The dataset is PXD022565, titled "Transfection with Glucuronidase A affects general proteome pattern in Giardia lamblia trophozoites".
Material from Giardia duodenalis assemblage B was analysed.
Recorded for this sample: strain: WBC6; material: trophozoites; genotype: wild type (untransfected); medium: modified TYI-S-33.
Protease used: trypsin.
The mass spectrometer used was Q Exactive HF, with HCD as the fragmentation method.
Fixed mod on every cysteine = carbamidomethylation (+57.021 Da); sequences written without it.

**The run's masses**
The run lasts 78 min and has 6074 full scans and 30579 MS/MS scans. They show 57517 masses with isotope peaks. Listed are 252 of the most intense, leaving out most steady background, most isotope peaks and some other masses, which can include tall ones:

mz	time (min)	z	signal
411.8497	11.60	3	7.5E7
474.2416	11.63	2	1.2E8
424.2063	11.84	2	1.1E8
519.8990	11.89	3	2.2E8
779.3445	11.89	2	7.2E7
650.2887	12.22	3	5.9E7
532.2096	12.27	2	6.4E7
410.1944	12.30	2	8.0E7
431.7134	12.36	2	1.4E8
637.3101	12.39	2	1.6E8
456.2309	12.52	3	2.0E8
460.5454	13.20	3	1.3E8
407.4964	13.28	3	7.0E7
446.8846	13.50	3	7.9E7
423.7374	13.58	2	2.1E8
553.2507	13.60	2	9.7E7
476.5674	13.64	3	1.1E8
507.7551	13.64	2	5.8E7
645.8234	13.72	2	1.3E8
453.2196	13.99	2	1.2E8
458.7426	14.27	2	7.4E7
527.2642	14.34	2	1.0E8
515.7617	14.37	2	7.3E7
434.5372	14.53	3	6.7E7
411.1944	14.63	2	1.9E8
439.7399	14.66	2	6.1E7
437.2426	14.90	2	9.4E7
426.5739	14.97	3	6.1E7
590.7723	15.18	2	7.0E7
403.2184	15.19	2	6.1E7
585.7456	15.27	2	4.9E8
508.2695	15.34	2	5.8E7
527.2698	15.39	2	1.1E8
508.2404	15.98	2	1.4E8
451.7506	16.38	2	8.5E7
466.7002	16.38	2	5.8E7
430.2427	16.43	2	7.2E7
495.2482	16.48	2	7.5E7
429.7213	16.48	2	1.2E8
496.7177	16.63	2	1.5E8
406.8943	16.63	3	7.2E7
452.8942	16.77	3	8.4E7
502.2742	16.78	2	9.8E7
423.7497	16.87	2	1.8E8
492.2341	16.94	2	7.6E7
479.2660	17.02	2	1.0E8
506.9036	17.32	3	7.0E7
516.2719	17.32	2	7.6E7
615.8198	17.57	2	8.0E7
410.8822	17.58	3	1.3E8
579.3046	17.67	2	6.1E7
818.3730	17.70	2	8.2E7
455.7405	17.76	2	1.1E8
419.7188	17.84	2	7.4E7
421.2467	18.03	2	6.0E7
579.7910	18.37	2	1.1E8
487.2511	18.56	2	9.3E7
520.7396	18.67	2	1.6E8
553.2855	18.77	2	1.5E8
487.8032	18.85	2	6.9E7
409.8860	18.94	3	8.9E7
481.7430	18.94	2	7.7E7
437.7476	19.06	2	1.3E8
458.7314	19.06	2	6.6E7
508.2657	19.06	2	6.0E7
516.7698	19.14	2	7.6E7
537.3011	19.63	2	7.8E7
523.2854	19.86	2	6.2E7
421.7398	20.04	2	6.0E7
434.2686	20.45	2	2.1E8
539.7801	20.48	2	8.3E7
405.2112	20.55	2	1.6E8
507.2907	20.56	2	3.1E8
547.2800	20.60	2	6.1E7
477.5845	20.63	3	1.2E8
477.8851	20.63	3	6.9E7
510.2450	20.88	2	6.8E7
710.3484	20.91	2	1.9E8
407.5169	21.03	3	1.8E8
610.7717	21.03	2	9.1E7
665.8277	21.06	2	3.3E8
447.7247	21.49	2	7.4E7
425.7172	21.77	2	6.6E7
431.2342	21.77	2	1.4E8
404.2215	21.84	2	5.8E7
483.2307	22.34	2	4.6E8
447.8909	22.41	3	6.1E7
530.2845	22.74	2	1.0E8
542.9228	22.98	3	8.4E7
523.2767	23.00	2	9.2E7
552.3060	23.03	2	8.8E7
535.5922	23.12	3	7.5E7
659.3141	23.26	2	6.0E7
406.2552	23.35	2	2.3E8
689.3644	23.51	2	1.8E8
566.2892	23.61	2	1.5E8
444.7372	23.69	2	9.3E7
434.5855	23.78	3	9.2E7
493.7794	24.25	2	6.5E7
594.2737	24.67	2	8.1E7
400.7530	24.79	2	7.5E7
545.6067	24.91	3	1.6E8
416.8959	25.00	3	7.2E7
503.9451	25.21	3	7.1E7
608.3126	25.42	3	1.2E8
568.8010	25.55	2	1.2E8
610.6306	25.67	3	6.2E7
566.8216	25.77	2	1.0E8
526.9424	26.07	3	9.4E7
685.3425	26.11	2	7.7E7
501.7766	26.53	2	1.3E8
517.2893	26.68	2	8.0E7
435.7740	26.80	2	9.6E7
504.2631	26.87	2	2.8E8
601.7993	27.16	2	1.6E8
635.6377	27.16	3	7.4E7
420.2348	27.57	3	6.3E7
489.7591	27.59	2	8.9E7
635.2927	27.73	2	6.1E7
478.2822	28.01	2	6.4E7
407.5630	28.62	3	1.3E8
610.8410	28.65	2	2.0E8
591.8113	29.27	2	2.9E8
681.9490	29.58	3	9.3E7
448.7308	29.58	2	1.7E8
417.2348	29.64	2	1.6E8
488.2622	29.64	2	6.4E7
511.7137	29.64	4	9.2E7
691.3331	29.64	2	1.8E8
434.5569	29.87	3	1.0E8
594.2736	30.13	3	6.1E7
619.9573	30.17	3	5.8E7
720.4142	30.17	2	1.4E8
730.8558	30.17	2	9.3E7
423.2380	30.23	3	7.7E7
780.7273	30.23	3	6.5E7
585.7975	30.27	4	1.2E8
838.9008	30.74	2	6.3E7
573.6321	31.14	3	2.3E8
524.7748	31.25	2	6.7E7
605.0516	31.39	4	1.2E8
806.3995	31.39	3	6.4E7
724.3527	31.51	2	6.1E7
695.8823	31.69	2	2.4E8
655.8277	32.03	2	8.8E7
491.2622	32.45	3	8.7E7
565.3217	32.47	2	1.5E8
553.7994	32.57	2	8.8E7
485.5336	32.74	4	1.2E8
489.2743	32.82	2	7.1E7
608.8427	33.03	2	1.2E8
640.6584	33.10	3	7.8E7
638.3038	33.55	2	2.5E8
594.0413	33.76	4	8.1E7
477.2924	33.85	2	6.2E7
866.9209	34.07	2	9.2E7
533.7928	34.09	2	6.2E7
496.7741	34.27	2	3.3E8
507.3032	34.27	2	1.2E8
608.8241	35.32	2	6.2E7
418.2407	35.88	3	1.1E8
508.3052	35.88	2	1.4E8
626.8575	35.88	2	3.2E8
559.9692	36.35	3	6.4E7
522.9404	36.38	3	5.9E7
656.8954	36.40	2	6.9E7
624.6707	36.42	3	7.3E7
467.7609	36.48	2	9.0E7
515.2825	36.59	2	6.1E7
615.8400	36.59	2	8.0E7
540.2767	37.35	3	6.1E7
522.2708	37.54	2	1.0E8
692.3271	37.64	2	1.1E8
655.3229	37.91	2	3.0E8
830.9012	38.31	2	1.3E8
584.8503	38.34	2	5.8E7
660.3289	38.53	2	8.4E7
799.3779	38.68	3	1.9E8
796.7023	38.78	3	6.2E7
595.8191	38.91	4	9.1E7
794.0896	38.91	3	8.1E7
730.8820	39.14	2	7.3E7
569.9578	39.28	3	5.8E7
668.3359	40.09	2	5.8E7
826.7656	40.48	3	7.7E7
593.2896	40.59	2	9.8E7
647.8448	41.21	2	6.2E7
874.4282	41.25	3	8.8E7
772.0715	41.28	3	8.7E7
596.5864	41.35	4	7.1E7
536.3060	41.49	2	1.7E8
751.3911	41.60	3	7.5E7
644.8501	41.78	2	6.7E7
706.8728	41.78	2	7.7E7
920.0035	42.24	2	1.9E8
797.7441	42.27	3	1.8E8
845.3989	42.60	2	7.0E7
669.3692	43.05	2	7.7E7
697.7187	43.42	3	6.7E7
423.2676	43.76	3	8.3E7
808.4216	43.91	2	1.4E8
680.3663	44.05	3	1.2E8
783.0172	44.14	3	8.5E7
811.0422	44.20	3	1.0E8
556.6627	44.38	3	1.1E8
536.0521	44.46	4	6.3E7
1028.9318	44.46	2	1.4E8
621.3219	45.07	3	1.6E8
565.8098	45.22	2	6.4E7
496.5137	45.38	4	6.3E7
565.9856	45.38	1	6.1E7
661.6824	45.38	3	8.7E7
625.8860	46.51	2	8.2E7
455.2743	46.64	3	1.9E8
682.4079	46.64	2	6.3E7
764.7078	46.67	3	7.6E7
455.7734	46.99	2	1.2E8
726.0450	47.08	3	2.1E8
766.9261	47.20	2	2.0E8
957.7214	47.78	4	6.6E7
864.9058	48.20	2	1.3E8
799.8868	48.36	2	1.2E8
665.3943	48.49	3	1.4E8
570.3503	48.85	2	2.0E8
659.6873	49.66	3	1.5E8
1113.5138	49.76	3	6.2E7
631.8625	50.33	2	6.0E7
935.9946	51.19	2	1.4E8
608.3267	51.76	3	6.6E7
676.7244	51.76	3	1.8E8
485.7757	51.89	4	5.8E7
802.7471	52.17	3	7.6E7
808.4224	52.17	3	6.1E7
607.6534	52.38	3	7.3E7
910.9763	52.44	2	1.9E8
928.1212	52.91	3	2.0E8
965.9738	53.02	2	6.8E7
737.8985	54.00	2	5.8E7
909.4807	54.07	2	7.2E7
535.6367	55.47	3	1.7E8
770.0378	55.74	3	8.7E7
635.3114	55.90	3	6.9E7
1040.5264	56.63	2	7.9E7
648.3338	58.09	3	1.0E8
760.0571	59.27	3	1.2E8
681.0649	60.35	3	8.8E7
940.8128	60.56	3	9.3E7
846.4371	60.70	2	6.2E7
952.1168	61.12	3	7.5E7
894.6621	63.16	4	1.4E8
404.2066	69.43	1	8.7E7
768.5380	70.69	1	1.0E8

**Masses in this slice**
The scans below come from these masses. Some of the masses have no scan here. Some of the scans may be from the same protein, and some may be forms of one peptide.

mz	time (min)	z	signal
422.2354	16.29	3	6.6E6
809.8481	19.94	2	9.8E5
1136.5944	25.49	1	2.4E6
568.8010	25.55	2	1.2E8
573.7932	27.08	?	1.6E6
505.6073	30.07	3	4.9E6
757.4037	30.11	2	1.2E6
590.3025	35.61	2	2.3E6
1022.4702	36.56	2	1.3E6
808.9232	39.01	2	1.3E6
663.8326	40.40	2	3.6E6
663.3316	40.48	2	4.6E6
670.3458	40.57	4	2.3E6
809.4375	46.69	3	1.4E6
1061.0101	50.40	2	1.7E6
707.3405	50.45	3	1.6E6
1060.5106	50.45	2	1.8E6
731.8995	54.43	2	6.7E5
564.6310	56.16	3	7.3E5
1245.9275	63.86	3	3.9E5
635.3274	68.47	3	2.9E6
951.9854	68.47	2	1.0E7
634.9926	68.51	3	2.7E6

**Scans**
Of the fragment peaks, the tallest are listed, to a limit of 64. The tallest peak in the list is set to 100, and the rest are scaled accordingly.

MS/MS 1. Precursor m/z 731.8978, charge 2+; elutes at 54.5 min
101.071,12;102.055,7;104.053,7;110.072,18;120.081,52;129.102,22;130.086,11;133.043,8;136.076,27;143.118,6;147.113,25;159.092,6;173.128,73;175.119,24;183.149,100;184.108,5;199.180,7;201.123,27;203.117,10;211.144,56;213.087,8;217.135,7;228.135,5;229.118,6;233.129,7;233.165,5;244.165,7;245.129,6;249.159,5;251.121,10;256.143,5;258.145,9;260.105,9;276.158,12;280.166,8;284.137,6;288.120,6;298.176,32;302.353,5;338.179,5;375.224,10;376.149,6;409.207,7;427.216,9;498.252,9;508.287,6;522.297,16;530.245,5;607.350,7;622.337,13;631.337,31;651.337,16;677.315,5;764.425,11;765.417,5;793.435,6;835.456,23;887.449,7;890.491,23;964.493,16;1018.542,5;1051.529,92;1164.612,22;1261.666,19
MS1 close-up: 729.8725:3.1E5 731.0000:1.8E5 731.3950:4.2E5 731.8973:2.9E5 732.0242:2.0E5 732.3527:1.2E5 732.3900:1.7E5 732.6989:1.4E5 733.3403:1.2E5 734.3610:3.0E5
Proposed sequence: SLPLSEALEFVEK at M+1 - 99%
Identified fragments: internal LP-CO 183.149 | y9 1051.529 | a2 173.128 | internal LP 211.144 | imm. F 120.081 | b3 298.176 | y11++ 631.337 | b2 201.123 | y1 147.113 | y7 835.456 | y1-H2O 129.102 | y10 1164.612 | y11 1261.666 | y5 651.337 | y8 964.493 | y4 522.297 | y11-H2O++ 622.337 | y2 276.158 | y6 764.425 | y1-NH3 130.086 | y3 375.224 | y2-H2O 258.145 | internal PLSE 427.216 | internal PLSEA 498.252 | b3-H2O 280.166 | imm. E 102.055 | internal VE 229.118 | internal SEA 288.120

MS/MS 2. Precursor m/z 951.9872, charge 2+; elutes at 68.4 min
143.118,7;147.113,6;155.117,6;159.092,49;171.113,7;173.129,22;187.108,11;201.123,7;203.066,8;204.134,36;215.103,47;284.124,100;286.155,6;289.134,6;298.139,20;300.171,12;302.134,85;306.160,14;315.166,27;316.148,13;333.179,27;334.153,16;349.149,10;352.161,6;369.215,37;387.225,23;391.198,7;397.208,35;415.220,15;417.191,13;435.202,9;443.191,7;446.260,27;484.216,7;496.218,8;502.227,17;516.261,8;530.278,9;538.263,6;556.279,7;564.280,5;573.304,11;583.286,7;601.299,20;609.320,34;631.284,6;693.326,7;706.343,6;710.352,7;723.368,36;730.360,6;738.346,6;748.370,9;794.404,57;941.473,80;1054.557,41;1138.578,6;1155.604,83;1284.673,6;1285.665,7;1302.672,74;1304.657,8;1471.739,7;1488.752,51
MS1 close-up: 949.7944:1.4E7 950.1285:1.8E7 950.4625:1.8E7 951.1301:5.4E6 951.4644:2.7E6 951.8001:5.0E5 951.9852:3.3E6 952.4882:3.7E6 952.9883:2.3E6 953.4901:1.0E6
Proposed sequence: VDSIWFTLFANYLEGK - 99%
Identified fragments: b3-H2O 284.124 | b3 302.134 | y10 1155.604 | y8 941.473 | y11 1302.672 | y7 794.404 | y12 1488.752 | imm. W 159.092 | b2 215.103 | y9 1054.557 | y2 204.134 | y6 723.368 | b4-H2O 397.208 | y5 609.320 | y4 446.260 | y3 333.179 | y3-H2O 315.166 | a4 387.225 | internal SI-CO 173.129 | b5 601.299 | internal DSIW 502.227 | internal WF 334.153 | b4 415.220 | internal WF-CO 306.160 | y3-NH3 316.148 | internal WFT-H2O 417.191 | internal IW 300.171 | a2 187.108 | a5 573.304 | internal ANY 349.149 | b6 748.370 | internal WFT 435.202 | internal FANY 496.218 | internal DS 203.066 | b5-H2O 583.286 | internal SI 201.123 | internal NYL 391.198 | y1 147.113 | y6-NH3 706.343 | b6-H2O 730.360 | y11-H2O 1284.673 | y10-NH3 1138.578

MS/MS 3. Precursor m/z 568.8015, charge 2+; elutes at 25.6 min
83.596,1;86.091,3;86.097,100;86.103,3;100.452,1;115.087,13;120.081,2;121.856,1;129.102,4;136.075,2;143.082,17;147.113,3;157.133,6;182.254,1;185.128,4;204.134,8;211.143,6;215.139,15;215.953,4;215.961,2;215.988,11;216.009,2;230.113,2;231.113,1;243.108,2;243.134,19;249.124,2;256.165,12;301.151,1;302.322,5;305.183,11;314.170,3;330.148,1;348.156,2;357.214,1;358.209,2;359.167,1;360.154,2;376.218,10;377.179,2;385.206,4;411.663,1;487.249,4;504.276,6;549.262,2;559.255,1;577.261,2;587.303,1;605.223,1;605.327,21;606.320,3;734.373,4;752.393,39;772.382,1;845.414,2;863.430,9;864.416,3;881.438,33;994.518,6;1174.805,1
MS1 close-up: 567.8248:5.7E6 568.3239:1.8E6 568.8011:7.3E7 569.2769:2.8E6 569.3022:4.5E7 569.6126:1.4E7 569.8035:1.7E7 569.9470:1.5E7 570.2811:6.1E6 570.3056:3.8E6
Proposed sequence: AAIEFTQATGK - 99%
Identified fragments: imm. L/I 86.097 | y7 752.393 | y8 881.438 | y6 605.327 | internal IE 243.134 | b2 143.082 | internal IE-CO 215.139 | a2 115.087 | b3 256.165 | y3 305.183 | y4 376.218 | y8-H2O 863.430 | y2 204.134 | internal AI-CO 157.133 | y9 994.518 | y5 504.276 | internal AI 185.128 | b4 385.206 | y1-H2O 129.102 | y7-H2O 734.373 | y5-NH3 487.249 | y1 147.113 | y8-NH3 864.416 | internal AIE 314.170 | y4-H2O 358.209 | internal FT 249.124 | internal TQ 230.113 | internal FTQ 377.179 | imm. F 120.081 | internal FT-H2O 231.113 | a4 357.214 | internal TQA 301.151

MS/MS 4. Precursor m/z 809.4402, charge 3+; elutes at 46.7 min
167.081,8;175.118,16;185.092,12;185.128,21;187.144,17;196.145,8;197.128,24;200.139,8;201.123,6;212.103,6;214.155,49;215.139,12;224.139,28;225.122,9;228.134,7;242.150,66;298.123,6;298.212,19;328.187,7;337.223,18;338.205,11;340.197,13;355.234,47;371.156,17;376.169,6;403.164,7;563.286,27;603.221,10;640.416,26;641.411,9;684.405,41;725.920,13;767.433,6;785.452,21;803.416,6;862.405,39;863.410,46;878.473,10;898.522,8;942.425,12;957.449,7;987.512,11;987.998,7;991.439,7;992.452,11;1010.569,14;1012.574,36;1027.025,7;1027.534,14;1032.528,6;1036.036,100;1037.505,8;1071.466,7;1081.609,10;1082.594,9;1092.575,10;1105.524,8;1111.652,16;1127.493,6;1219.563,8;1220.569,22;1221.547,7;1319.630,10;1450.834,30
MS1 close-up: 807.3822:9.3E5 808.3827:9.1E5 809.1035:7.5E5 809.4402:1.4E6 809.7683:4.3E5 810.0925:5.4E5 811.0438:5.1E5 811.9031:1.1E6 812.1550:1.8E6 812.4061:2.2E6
Proposed sequence: QLIPSMSSMPNKVNLTPIEVAR at M+1 - 90%
Identified fragments: y19++ 1036.036 | b2 242.150 | a2 214.155 | b3 355.234 | y6 684.405 | y9 1012.574 | y13 1450.834 | b2-H2O 224.139 | internal LT-H2O 197.128 | y7 785.452 | b3-H2O 337.223 | internal LT-CO 187.144 | y10 1111.652 | y1 175.118 | y19-NH3++ 1027.534 | internal PNK 340.197 | y13++ 725.920 | internal LT 215.139 | internal PS 185.092 | y18++ 987.512 | b3-NH3 338.205 | y20++ 1092.575 | y16++ 878.473 | b2-NH3 225.122 | internal NL-CO 200.139 | internal PS-H2O 167.081 | y19-H2O++ 1027.025 | internal NL 228.134 | internal PSMS 403.164 | b9-H2O 957.449 | prec-NH3+++ 803.416 | internal PN 212.103 | y7-H2O 767.433 | b19-NH3++ 1032.528

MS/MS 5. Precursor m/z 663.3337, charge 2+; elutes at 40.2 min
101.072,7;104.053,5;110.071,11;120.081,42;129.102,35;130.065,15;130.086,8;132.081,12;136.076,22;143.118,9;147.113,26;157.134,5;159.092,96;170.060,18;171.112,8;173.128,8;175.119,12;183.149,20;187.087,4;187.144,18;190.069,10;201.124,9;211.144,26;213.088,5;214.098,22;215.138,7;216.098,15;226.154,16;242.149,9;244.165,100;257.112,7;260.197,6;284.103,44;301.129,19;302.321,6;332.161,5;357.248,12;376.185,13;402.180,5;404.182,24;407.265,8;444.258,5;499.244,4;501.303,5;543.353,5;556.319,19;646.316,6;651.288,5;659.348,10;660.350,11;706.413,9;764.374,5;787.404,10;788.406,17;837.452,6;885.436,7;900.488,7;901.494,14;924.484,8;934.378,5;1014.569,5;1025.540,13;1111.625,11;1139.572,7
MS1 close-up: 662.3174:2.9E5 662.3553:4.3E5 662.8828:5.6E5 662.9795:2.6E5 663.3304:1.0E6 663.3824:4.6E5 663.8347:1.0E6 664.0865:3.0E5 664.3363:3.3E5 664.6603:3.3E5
Proposed sequence: WNTSMYSVIPK - 99%
Identified fragments: y2 244.165 | imm. W 159.092 | b2-NH3 284.103 | y1-H2O 129.102 | internal IP 211.144 | y1 147.113 | imm. Y 136.076 | internal IP-CO 183.149 | b2 301.129 | y2-H2O 226.154 | internal NT 216.098 | y9 1025.540 | y3 357.248 | y6 706.413 | y8 924.484 | y1-NH3 130.086 | y10 1139.572 | y7 837.452 | b3 402.180 | y5 543.353 | imm. M 104.053

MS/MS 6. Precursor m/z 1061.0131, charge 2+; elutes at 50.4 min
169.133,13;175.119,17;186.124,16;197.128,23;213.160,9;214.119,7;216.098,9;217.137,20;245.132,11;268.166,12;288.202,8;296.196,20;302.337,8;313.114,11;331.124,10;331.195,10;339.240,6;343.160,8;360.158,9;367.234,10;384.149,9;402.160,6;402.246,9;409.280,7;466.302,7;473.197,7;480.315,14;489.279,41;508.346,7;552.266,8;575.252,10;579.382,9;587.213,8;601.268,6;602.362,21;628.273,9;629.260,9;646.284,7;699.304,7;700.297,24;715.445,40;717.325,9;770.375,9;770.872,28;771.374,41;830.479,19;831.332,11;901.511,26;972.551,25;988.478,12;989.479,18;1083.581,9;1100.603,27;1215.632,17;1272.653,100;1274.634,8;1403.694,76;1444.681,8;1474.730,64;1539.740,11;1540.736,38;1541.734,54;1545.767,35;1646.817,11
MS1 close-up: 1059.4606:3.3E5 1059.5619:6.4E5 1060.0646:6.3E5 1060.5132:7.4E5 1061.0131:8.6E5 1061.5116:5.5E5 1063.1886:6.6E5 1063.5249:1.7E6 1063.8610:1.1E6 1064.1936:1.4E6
Proposed sequence: MLDNTAAMGDQAADLLSNIR at M+1 - 99%
Identified fragments: y12 1272.653 | y13 1403.694 | y14 1474.730 | y4 489.279 | y6 715.445 | y15 1545.767 | y10 1100.603 | y8 901.511 | y9 972.551 | b7-NH3 700.297 | y5 602.362 | a2 217.137 | y7 830.479 | y1 175.119 | y11 1215.632 | b2 245.132 | b8-NH3 831.332 | internal DNT-H2O 313.114 | y16 1646.817 | b5 575.252 | internal DNT 331.124 | b3 360.158 | y3 402.246 | b6-NH3 629.260 | internal NT 216.098 | b6-H2O 628.273 | b7 717.325 | y10-NH3 1083.581 | y2 288.202 | internal LDN 343.160 | b6 646.284 | internal DNTA 402.160

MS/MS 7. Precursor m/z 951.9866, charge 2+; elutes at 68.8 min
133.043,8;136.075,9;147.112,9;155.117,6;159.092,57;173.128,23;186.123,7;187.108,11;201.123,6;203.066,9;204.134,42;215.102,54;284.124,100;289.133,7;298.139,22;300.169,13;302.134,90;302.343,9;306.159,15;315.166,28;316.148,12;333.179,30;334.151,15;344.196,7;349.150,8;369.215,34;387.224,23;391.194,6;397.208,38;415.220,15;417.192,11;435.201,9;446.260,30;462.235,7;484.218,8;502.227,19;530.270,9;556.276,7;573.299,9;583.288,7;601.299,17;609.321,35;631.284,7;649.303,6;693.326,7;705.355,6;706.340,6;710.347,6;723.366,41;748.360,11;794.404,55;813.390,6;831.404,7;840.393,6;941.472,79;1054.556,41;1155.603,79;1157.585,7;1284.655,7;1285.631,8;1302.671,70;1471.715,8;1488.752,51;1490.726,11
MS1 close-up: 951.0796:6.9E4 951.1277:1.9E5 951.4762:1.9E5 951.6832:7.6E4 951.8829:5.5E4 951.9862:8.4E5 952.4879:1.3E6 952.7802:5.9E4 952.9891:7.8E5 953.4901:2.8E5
The same precursor as scan 2 and at about the same time. Recurring here: scan 2's y5, y6, y7, y8, y9, y10, y11 and y12.
Proposed sequence: VDSIWFTLFANYLEGK - 99%
Identified fragments: b3-H2O 284.124 | b3 302.134 | y10 1155.603 | y8 941.472 | y11 1302.671 | imm. W 159.092 | y7 794.404 | b2 215.102 | y12 1488.752 | y2 204.134 | y9 1054.556 | y6 723.366 | b4-H2O 397.208 | y5 609.321 | y3 333.179 | y4 446.260 | y3-H2O 315.166 | internal SI-CO 173.128 | a4 387.224 | internal DSIW 502.227 | b5 601.299 | b4 415.220 | internal IW 300.169 | y3-NH3 316.148 | a2 187.108 | b6 748.360 | internal WFT-H2O 417.192 | y1 147.112 | a5 573.299 | imm. Y 136.075 | internal WFT 435.201 | internal DS 203.066 | y12-NH3 1471.715 | internal ANY 349.150 | b7-H2O 831.404 | b5-H2O 583.288 | y11-H2O 1284.655 | y2-H2O 186.123 | y8-H2O++ 462.235 | internal SI 201.123 | y6-NH3 706.340 | y6-H2O 705.355

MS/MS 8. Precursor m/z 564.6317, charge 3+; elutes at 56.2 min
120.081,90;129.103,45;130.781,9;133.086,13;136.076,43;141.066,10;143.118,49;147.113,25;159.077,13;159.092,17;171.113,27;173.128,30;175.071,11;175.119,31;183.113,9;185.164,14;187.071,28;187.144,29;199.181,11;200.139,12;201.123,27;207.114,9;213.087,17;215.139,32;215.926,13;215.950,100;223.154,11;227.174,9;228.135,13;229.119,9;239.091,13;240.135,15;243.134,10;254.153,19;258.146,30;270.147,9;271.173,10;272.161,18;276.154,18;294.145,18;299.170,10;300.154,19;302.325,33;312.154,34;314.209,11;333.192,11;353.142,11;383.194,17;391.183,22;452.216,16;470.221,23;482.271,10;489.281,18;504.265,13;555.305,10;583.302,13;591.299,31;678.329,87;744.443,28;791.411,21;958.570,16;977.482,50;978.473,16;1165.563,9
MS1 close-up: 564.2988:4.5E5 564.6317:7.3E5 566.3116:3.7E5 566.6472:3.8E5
Proposed sequence: ETVASIIGEISSLDEK at M+1 - 99%
Identified fragments: y6 678.329 | y9 977.482 | y1-H2O 129.103 | b3-H2O 312.154 | y5 591.299 | y2-H2O 258.146 | y1 147.113 | b5-H2O 470.221 | y3 391.183 | y7 791.411 | internal IGE 300.154 | internal TVA 272.161 | y2 276.154 | b4-H2O 383.194 | b2-H2O 213.087 | y8-NH3++ 452.216 | b6-H2O 583.302 | y4 504.265 | internal SII 314.209

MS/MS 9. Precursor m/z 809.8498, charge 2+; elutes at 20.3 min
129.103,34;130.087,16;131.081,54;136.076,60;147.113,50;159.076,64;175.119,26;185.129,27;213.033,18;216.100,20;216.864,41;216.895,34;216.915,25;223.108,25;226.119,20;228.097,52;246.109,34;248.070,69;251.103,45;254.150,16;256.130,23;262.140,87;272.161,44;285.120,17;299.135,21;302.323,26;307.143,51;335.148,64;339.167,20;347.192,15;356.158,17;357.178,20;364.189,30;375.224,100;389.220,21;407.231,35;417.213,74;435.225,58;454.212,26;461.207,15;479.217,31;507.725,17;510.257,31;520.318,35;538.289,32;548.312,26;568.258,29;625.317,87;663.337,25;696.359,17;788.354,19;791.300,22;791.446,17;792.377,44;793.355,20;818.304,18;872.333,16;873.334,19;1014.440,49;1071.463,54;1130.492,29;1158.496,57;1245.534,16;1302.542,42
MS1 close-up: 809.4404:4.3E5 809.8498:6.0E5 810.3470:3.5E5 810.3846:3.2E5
Proposed sequence: SASAGSSGPEYDYAEK - 99%
Identified fragments: b2 159.076 | imm. Y 136.076 | y10 1158.496 | a2 131.081 | y9 1071.463 | b3-H2O 228.097 | y1 147.113 | y8 1014.440 | y12 1302.542 | y1-H2O 129.103 | b3 246.109 | y4 510.257 | b4-H2O 299.135 | internal SAG 216.100 | y6 788.354 | b5-H2O 356.158 | y8++ 507.725 | y11 1245.534 | y1-NH3 130.087 | y3 347.192

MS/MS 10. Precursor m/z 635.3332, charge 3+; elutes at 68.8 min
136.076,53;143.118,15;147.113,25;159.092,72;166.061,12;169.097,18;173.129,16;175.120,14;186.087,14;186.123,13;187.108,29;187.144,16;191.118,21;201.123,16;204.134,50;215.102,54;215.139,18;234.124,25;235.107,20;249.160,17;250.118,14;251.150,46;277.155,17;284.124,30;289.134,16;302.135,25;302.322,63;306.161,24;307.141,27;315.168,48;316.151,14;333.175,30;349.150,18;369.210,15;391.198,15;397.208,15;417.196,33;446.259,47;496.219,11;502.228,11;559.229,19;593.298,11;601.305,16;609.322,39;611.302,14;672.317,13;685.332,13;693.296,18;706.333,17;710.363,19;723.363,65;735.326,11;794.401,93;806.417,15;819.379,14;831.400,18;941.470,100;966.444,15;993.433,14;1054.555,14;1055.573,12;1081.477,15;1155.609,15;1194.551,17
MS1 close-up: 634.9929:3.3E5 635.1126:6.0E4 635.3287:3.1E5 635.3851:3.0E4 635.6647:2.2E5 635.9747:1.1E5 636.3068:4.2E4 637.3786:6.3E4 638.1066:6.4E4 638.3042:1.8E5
Proposed sequence: VDSIWFTLFANYLEGK at M+1 - 90%
Identified fragments: y8 941.470 | y7 794.401 | imm. W 159.092 | y6 723.363 | b2 215.102 | imm. Y 136.076 | y2 204.134 | y3-H2O 315.168 | y4 446.259 | y5 609.322 | y3 333.175 | b3-H2O 284.124 | a2 187.108 | b3 302.135 | y1 147.113 | internal ANY 349.150 | internal TL 215.139 | b7-H2O 831.400 | y6-NH3 706.333 | internal YL 277.155 | internal YL-CO 249.160 | internal SI-CO 173.129 | internal TL-CO 187.144 | b5 601.305 | internal SI 201.123 | internal NYL 391.198 | b4-H2O 397.208 | y10 1155.609 | internal AN 186.087 | y3-NH3 316.151 | y9 1054.555 | y2-H2O 186.123 | internal DSIW 502.228 | internal FANY 496.219

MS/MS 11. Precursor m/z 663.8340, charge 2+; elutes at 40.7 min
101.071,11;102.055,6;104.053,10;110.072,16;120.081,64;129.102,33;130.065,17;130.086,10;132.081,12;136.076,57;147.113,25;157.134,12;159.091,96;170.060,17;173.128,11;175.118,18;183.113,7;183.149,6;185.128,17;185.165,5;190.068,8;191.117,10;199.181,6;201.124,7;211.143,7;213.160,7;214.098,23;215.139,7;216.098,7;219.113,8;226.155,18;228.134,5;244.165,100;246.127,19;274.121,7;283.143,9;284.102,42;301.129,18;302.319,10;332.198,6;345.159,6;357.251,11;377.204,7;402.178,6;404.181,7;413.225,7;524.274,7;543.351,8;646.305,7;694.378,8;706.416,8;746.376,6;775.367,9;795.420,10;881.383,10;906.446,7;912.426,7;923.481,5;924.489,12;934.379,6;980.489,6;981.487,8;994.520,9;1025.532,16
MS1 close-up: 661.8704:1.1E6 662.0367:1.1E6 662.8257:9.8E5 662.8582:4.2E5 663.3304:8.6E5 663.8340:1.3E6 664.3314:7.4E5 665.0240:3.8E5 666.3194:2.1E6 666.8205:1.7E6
Proposed sequence: WNTSMYSVIPK at M+1 - 99%
Identified fragments: y2 244.165 | imm. W 159.091 | imm. Y 136.076 | b2-NH3 284.102 | y1-H2O 129.102 | y1 147.113 | y2-H2O 226.155 | b2 301.129 | y9 1025.532 | y8 924.489 | y3 357.251 | imm. M 104.053 | y1-NH3 130.086 | y6 706.416 | y5 543.351 | internal NT 216.098 | internal IP 211.143 | internal VI 213.160 | b3 402.178 | internal IP-CO 183.149 | internal VI-CO 185.165

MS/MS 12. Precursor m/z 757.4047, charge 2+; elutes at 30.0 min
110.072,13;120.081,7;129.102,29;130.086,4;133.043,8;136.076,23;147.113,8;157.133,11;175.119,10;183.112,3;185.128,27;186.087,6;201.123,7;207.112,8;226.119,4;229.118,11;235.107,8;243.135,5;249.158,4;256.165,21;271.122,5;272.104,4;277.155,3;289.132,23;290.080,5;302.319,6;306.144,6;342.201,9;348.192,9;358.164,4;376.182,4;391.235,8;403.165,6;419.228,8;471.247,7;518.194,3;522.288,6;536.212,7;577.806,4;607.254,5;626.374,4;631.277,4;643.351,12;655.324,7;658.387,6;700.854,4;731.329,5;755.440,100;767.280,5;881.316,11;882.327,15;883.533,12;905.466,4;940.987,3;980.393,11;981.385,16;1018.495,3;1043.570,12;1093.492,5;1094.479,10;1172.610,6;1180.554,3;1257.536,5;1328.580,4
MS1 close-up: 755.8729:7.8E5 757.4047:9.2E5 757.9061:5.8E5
Proposed sequence: LDLECKPPLTTAR - 99%
Identified fragments: y7 755.440 | y9 1043.570 | y11++ 643.351 | y8 883.533 | b2 229.118 | y1 175.119 | b3 342.201 | imm. C(cam) 133.043 | a2 201.123 | b4 471.247 | y6 658.387 | internal LEC 403.165 | y9++ 522.288 | y10 1172.610 | b5 631.277 | internal DLE 358.164 | y10-H2O++ 577.806 | internal DLEC 518.194

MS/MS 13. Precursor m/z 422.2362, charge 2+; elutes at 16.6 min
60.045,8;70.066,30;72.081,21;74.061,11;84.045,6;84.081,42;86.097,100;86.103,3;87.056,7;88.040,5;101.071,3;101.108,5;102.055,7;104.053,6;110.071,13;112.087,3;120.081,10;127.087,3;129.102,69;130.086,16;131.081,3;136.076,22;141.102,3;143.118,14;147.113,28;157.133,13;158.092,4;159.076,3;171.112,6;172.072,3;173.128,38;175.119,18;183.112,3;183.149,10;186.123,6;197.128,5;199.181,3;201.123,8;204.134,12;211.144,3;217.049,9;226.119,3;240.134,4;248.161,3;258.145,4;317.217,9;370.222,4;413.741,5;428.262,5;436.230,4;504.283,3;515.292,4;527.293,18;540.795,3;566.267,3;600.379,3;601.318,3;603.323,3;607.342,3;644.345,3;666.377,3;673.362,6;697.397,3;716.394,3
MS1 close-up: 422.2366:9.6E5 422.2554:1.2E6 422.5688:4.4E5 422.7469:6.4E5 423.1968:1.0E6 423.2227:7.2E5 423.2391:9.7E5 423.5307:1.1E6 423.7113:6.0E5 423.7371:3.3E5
Proposed sequence: GLSASPGVR - 55% / something else - 45%
Source protein: Putative DNA-dependent ATPase/ SNF2 family helicase (QR46_2629, A0A132NTI6), if the peptide is right
Identified fragments: imm. L/I 86.097 | imm. P 70.066 | imm. V 72.081 | y1 175.119 | a2 143.118 | imm. S 60.045 | b2 171.112 | y7 673.362 | y4 428.262 | y1-NH3 158.092 | b3 258.145 | y5 515.292 | b3-H2O 240.134 | imm. R-NH3 112.087

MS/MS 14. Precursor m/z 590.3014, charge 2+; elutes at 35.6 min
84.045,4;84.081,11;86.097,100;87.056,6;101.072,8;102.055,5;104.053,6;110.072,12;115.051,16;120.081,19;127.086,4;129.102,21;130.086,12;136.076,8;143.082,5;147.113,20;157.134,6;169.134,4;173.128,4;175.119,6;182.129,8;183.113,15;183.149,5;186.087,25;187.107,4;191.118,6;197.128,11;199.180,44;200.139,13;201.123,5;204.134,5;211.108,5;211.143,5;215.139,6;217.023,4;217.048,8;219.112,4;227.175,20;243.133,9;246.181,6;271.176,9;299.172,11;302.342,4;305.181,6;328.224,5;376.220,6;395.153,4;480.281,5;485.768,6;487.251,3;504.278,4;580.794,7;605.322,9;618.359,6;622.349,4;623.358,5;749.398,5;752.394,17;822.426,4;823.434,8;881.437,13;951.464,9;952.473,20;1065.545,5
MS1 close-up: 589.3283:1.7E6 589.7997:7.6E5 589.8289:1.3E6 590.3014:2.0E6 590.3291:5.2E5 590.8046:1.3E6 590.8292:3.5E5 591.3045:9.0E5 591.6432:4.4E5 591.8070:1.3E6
Compared with scan 3, the neutral mass is about 43.00 Da heavier. The peaks in common include scan 3's y1, y2, y3, y4, y5, y6, y7 and y8. Moved by the same mass: scan 3's b2 to 186.087, b3 to 299.172.
Proposed sequence: (+43.01)-AAIEFTQATGK - 85% / something else - 15%
Identified fragments: imm. L/I 86.097 | b2 186.087 | y1-H2O 129.102 | y1 147.113 | imm. F 120.081 | y7 752.394 | b1 115.051 | y8 881.437 | y1-NH3 130.086 | imm. K-NH3 84.081 | b3 299.172 | a3 271.176 | internal IE 243.133 | y6 605.322 | imm. Q 101.072 | y4 376.220 | internal IE-CO 215.139 | a1 87.056 | y3 305.181 | y2 204.134 | imm. E 102.055 | y10 1065.545 | imm. E-H2O 84.045 | y2-NH3 187.107 | y5 504.278 | y5-NH3 487.251

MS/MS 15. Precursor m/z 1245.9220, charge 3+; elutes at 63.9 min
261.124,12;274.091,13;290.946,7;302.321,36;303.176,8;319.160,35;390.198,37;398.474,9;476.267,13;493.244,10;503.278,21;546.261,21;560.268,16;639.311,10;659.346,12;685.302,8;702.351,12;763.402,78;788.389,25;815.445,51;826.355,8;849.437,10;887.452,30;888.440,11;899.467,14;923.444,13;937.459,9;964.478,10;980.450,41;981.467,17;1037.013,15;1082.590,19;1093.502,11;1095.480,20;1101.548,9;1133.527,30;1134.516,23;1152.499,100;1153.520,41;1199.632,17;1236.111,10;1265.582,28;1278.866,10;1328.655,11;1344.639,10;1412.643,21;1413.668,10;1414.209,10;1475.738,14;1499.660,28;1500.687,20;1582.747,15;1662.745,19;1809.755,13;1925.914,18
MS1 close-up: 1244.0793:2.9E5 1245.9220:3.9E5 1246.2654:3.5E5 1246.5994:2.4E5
Proposed sequence: GYVRPELPGLN(+0.98)QEELTEFYSFLGDGCPYLADGK - 40% / GYVRPELPGLNQEELTEFYSFLGDGCPYLADGK at M+1 - 35% / GYVRPELPGLNQ(+0.98)EELTEFYSFLGDGCPYLADGK - 10%
Source protein: Putative DNA-dependent ATPase/ SNF2 family helicase (QR46_2629, A0A132NTI6)
Identified fragments under the best match: y11 1152.499 | y7 763.402 | b7 815.445 | y9 980.450 | y4 390.198 | y3 319.160 | y14 1499.660 | y12 1265.582 | y13 1412.643 | y5 503.278 | y10 1095.480 | b10 1082.590 | y15 1662.745 | internal PYLAD 560.268 | b16++ 899.467 | b4 476.267 | y8 923.444 | b6 702.351 | internal PY 261.124 | b21++ 1236.111

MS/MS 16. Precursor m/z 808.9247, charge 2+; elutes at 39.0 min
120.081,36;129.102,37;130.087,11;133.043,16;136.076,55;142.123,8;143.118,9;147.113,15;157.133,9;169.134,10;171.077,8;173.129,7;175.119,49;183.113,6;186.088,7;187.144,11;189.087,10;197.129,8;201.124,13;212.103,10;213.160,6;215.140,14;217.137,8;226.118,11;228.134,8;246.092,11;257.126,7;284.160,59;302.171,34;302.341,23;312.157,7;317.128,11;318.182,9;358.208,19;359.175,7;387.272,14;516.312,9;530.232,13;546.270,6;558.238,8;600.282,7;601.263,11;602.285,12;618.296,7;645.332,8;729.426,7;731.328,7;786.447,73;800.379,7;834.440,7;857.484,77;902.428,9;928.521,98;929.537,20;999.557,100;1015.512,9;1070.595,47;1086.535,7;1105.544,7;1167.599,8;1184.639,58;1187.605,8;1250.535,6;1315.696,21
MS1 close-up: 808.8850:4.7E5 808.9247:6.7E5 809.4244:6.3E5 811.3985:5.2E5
Proposed sequence: TSLMNAAAAGNVELVR - 99%
Source protein: Kinase/ NEK (QR46_1898, A0A132NVJ3)
Identified fragments: y10 999.557 | y9 928.521 | y8 857.484 | y7 786.447 | b3-H2O 284.160 | y12 1184.639 | y1 175.119 | y11 1070.595 | b3 302.171 | y3 387.272 | internal SL 201.124 | b5-NH3 530.232 | internal MN 246.092 | internal MNA 317.128 | b6-NH3 601.263 | b2 189.087 | y4 516.312 | b2-H2O 171.077 | internal LMN 359.175 | y6 729.426 | internal SL-CO 173.129 | b6 618.296 | internal NA 186.088 | b6-H2O 600.282 | internal NAA 257.126 | internal LV 213.160 | internal SL-H2O 183.113

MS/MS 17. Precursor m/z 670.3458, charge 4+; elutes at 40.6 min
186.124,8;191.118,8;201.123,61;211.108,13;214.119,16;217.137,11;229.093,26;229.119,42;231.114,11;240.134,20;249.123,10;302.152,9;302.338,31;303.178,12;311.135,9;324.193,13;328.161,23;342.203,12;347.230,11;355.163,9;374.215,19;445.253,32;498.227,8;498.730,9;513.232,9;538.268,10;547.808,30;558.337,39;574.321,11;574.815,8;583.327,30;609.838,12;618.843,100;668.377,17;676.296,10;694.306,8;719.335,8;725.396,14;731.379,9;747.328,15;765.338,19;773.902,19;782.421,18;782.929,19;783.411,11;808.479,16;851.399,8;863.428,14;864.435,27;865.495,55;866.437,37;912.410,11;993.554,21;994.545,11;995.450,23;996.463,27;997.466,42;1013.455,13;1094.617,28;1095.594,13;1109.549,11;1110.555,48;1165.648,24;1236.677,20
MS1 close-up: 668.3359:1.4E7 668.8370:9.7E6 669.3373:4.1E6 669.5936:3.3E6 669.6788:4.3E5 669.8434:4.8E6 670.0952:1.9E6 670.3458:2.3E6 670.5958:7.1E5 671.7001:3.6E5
Proposed sequence: EKDSAYAFTVNNVAATQGHLLAAGAR at M+3 - 99%
Identified fragments: y13++ 618.843 | internal TV 201.123 | y9 865.495 | y6 558.337 | y5 445.253 | y11++ 547.808 | y12++ 583.327 | y11 1094.617 | internal NN 229.093 | y12 1165.648 | internal VNN 328.161 | b9-H2O 995.450 | y10 993.554 | y13 1236.677 | b2-H2O 240.134 | y16-NH3++ 773.902 | b7 765.338 | y4 374.215 | y16++ isotope 782.929 | y16++ 782.421 | y14++ 668.377 | internal VN 214.119 | y8 808.479 | b7-H2O 747.328 | y15++ 725.396 | b9 1013.455 | y3 303.178 | y13-H2O++ 609.838 | b8 912.410 | internal FT-H2O 231.114 | y12-H2O++ 574.321 | internal FT 249.123 | b6-H2O 676.296 | b5-H2O 513.232 | b9-H2O++ isotope 498.730 | b3-H2O 355.163 | internal VN-CO 186.124 | b6 694.306 | b9-H2O++ 498.227 | y12-NH3++ 574.815

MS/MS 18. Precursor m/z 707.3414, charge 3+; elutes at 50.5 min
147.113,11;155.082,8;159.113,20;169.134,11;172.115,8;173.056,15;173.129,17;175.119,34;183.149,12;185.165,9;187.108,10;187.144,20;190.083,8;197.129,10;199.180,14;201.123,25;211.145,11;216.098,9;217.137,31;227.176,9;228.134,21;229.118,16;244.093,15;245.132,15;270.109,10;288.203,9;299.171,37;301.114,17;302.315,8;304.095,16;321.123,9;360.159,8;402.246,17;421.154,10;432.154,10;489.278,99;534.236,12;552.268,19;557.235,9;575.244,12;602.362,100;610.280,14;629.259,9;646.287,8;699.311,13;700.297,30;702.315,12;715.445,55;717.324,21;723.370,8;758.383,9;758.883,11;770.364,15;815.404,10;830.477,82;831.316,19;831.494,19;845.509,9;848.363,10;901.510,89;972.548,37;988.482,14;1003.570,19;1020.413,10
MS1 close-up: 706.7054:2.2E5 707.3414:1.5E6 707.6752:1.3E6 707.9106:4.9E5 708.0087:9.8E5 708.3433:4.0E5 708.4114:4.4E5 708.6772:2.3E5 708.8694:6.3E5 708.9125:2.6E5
Proposed sequence: MLDNTAAMGDQAADLLSNIR - 99%
Identified fragments: y5 602.362 | y4 489.278 | y8 901.510 | y7 830.477 | y6 715.445 | y9 972.548 | y1 175.119 | a2 217.137 | b7-NH3 700.297 | internal LS 201.123 | b7 717.324 | internal NI 228.134 | internal GDQ 301.114 | internal LS-CO 173.129 | y3 402.246 | internal LD 229.118 | internal MGD 304.095 | b2 245.132 | internal DQ 244.093 | internal GD 173.056 | internal LL-CO 199.180 | b7-H2O 699.311 | b5 575.244 | b8 848.363 | internal MGDQ 432.154 | y16-NH3++ 815.404 | b10 1020.413 | b5-H2O 557.235 | internal LL 227.176 | b6-NH3 629.259 | y2 288.203 | internal NT 216.098 | b3 360.159 | b6 646.287

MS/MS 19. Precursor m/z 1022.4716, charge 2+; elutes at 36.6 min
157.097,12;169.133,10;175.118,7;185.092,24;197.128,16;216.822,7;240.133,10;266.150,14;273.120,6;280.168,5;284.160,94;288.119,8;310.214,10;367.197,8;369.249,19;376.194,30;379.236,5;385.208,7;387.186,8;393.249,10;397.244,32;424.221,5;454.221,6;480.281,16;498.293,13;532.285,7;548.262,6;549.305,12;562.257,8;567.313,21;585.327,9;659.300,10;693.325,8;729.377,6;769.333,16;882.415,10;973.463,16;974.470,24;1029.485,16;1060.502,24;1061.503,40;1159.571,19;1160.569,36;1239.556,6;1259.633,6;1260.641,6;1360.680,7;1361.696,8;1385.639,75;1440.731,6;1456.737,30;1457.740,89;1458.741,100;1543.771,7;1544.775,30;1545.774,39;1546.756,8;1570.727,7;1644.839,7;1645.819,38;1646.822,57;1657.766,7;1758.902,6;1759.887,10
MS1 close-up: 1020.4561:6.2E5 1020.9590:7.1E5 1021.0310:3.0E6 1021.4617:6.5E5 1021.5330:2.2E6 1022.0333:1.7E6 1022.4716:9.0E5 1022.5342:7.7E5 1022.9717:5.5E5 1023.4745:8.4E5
Proposed sequence: VSAESGQPCVFLSEENYK - 90%
Identified fragments: y11 1385.639 | y8 1029.485 | y6 769.333 | b3-H2O 240.133 | y7 882.415 | b7 659.300 | b4 387.186 | y11++ 693.325 | y14 1657.766 | y13 1570.727 | y3 424.221
Probably mixed in: SPVITSPTVVSPNSIADNSR, charge 2, m/z 1021.03; its peaks: y1 175.118 | b2 185.092 | b3 284.160 | y3 376.194 | b4 397.244 | b5 498.293 | y5 562.257 | b6 585.327 | y9 973.463 | y10 1060.502 | y11 1159.571 | y14 1456.737 | y15 1543.771

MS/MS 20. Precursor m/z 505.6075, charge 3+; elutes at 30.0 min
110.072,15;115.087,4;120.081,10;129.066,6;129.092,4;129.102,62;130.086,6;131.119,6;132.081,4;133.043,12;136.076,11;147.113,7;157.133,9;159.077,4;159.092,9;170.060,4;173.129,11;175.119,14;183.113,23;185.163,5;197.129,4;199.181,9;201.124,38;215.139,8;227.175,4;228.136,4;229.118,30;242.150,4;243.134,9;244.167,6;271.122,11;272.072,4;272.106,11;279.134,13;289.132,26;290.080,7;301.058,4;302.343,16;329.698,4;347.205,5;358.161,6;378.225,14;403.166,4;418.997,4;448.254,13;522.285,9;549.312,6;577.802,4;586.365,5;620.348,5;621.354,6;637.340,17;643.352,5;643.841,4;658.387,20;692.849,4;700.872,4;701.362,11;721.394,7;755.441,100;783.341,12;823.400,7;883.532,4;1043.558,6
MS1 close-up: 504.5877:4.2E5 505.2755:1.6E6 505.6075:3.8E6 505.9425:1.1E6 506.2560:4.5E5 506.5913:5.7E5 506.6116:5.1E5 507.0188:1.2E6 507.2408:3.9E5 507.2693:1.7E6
Proposed sequence: LDLECKPPLTTAR at M+1 - 99%
Identified fragments: y7 755.441 | a2 201.124 | b2 229.118 | y6 658.387 | y1 175.119 | y7++ 378.225 | y4 448.254 | imm. C(cam) 133.043 | y9++ 522.285 | internal DLE 358.161 | y9 1043.558 | y3 347.205 | y11++ 643.352 | y12++ 700.872 | y6++ 329.698 | internal LEC 403.166 | y8 883.532 | y10-H2O++ 577.802

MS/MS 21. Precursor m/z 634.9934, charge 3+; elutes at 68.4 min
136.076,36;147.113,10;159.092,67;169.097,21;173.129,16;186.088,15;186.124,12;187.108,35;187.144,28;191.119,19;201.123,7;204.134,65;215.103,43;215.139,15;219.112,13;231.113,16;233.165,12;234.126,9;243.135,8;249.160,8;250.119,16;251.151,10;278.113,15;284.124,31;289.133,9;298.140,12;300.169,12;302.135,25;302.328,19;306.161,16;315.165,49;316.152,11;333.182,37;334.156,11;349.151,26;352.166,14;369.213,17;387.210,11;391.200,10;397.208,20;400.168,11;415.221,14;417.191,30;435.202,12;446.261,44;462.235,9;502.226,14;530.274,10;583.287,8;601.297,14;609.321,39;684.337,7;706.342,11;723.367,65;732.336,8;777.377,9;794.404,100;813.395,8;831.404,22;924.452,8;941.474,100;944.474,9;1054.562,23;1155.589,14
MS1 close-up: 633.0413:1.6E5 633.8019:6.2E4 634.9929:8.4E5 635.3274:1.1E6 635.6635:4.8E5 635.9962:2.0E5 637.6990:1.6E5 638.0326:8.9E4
The same neutral mass as scan 7, at another charge and at about the same time. Shared peaks include that scan's y1, y2, y4, y5, y6, y7, y8 and y9.
Proposed sequence: VDSIWFTLFANYLEGK - 99%
Identified fragments: y7 794.404 | y8 941.474 | imm. W 159.092 | y2 204.134 | y6 723.367 | y3-H2O 315.165 | y4 446.261 | b2 215.103 | y5 609.321 | imm. Y 136.076 | a2 187.108 | b3-H2O 284.124 | internal WFT-H2O 417.191 | internal TL-CO 187.144 | internal ANY 349.151 | b3 302.135 | y9 1054.562 | b7-H2O 831.404 | b4-H2O 397.208 | internal FA-CO 191.119 | internal NY-CO 250.119 | internal WF-CO 306.161 | internal SI-CO 173.129 | internal NY 278.113 | internal TL 215.139 | internal AN 186.088 | b4 415.221 | internal DSIW 502.226 | b5 601.297 | internal FA 219.112 | internal WFT 435.202 | y2-H2O 186.124 | internal IW 300.169 | internal WF 334.156 | y3-NH3 316.152 | y6-NH3 706.342 | y1 147.113 | internal NYL 391.200 | y7-NH3 777.377 | y8-H2O++ 462.235 | b5-H2O 583.287 | y8-NH3 924.452 | internal LE 243.135 | internal SI 201.123

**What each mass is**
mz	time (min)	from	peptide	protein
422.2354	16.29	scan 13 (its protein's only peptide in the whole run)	GLSASPGVR (uncertain)	Putative DNA-dependent ATPase/ SNF2 family helicase (A0A132NTI6), if the peptide is right (rests on one peptide)
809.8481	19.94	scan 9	SASAGSSGPEYDYAEK	-
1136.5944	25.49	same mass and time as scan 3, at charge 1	AAIEFTQATGK	-
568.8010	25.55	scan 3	AAIEFTQATGK	-
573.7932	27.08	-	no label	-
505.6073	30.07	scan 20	LDLECKPPLTTAR at M+1	-
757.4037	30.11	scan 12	LDLECKPPLTTAR	-
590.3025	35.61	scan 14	(+43.01)-AAIEFTQATGK	-
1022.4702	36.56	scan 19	VSAESGQPCVFLSEENYK	-
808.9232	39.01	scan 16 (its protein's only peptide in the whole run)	TSLMNAAAAGNVELVR	Kinase/ NEK (A0A132NVJ3) (rests on one peptide)
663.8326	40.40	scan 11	WNTSMYSVIPK at M+1	-
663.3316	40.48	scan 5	WNTSMYSVIPK	-
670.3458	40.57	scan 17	EKDSAYAFTVNNVAATQGHLLAAGAR at M+3	-
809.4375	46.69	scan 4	QLIPSMSSMPNKVNLTPIEVAR at M+1	-
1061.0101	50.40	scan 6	MLDNTAAMGDQAADLLSNIR at M+1	-
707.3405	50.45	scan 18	MLDNTAAMGDQAADLLSNIR	-
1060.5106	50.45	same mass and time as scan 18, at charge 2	MLDNTAAMGDQAADLLSNIR	-
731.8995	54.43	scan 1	SLPLSEALEFVEK at M+1	-
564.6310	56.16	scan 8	ETVASIIGEISSLDEK at M+1	-
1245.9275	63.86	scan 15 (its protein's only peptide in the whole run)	GYVRPELPGLN(+0.98)QEELTEFYSFLGDGCPYLADGK (uncertain)	Putative DNA-dependent ATPase/ SNF2 family helicase (A0A132NTI6) (rests on one peptide)
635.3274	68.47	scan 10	VDSIWFTLFANYLEGK at M+1	-
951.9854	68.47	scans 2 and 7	VDSIWFTLFANYLEGK	-
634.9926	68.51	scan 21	VDSIWFTLFANYLEGK	-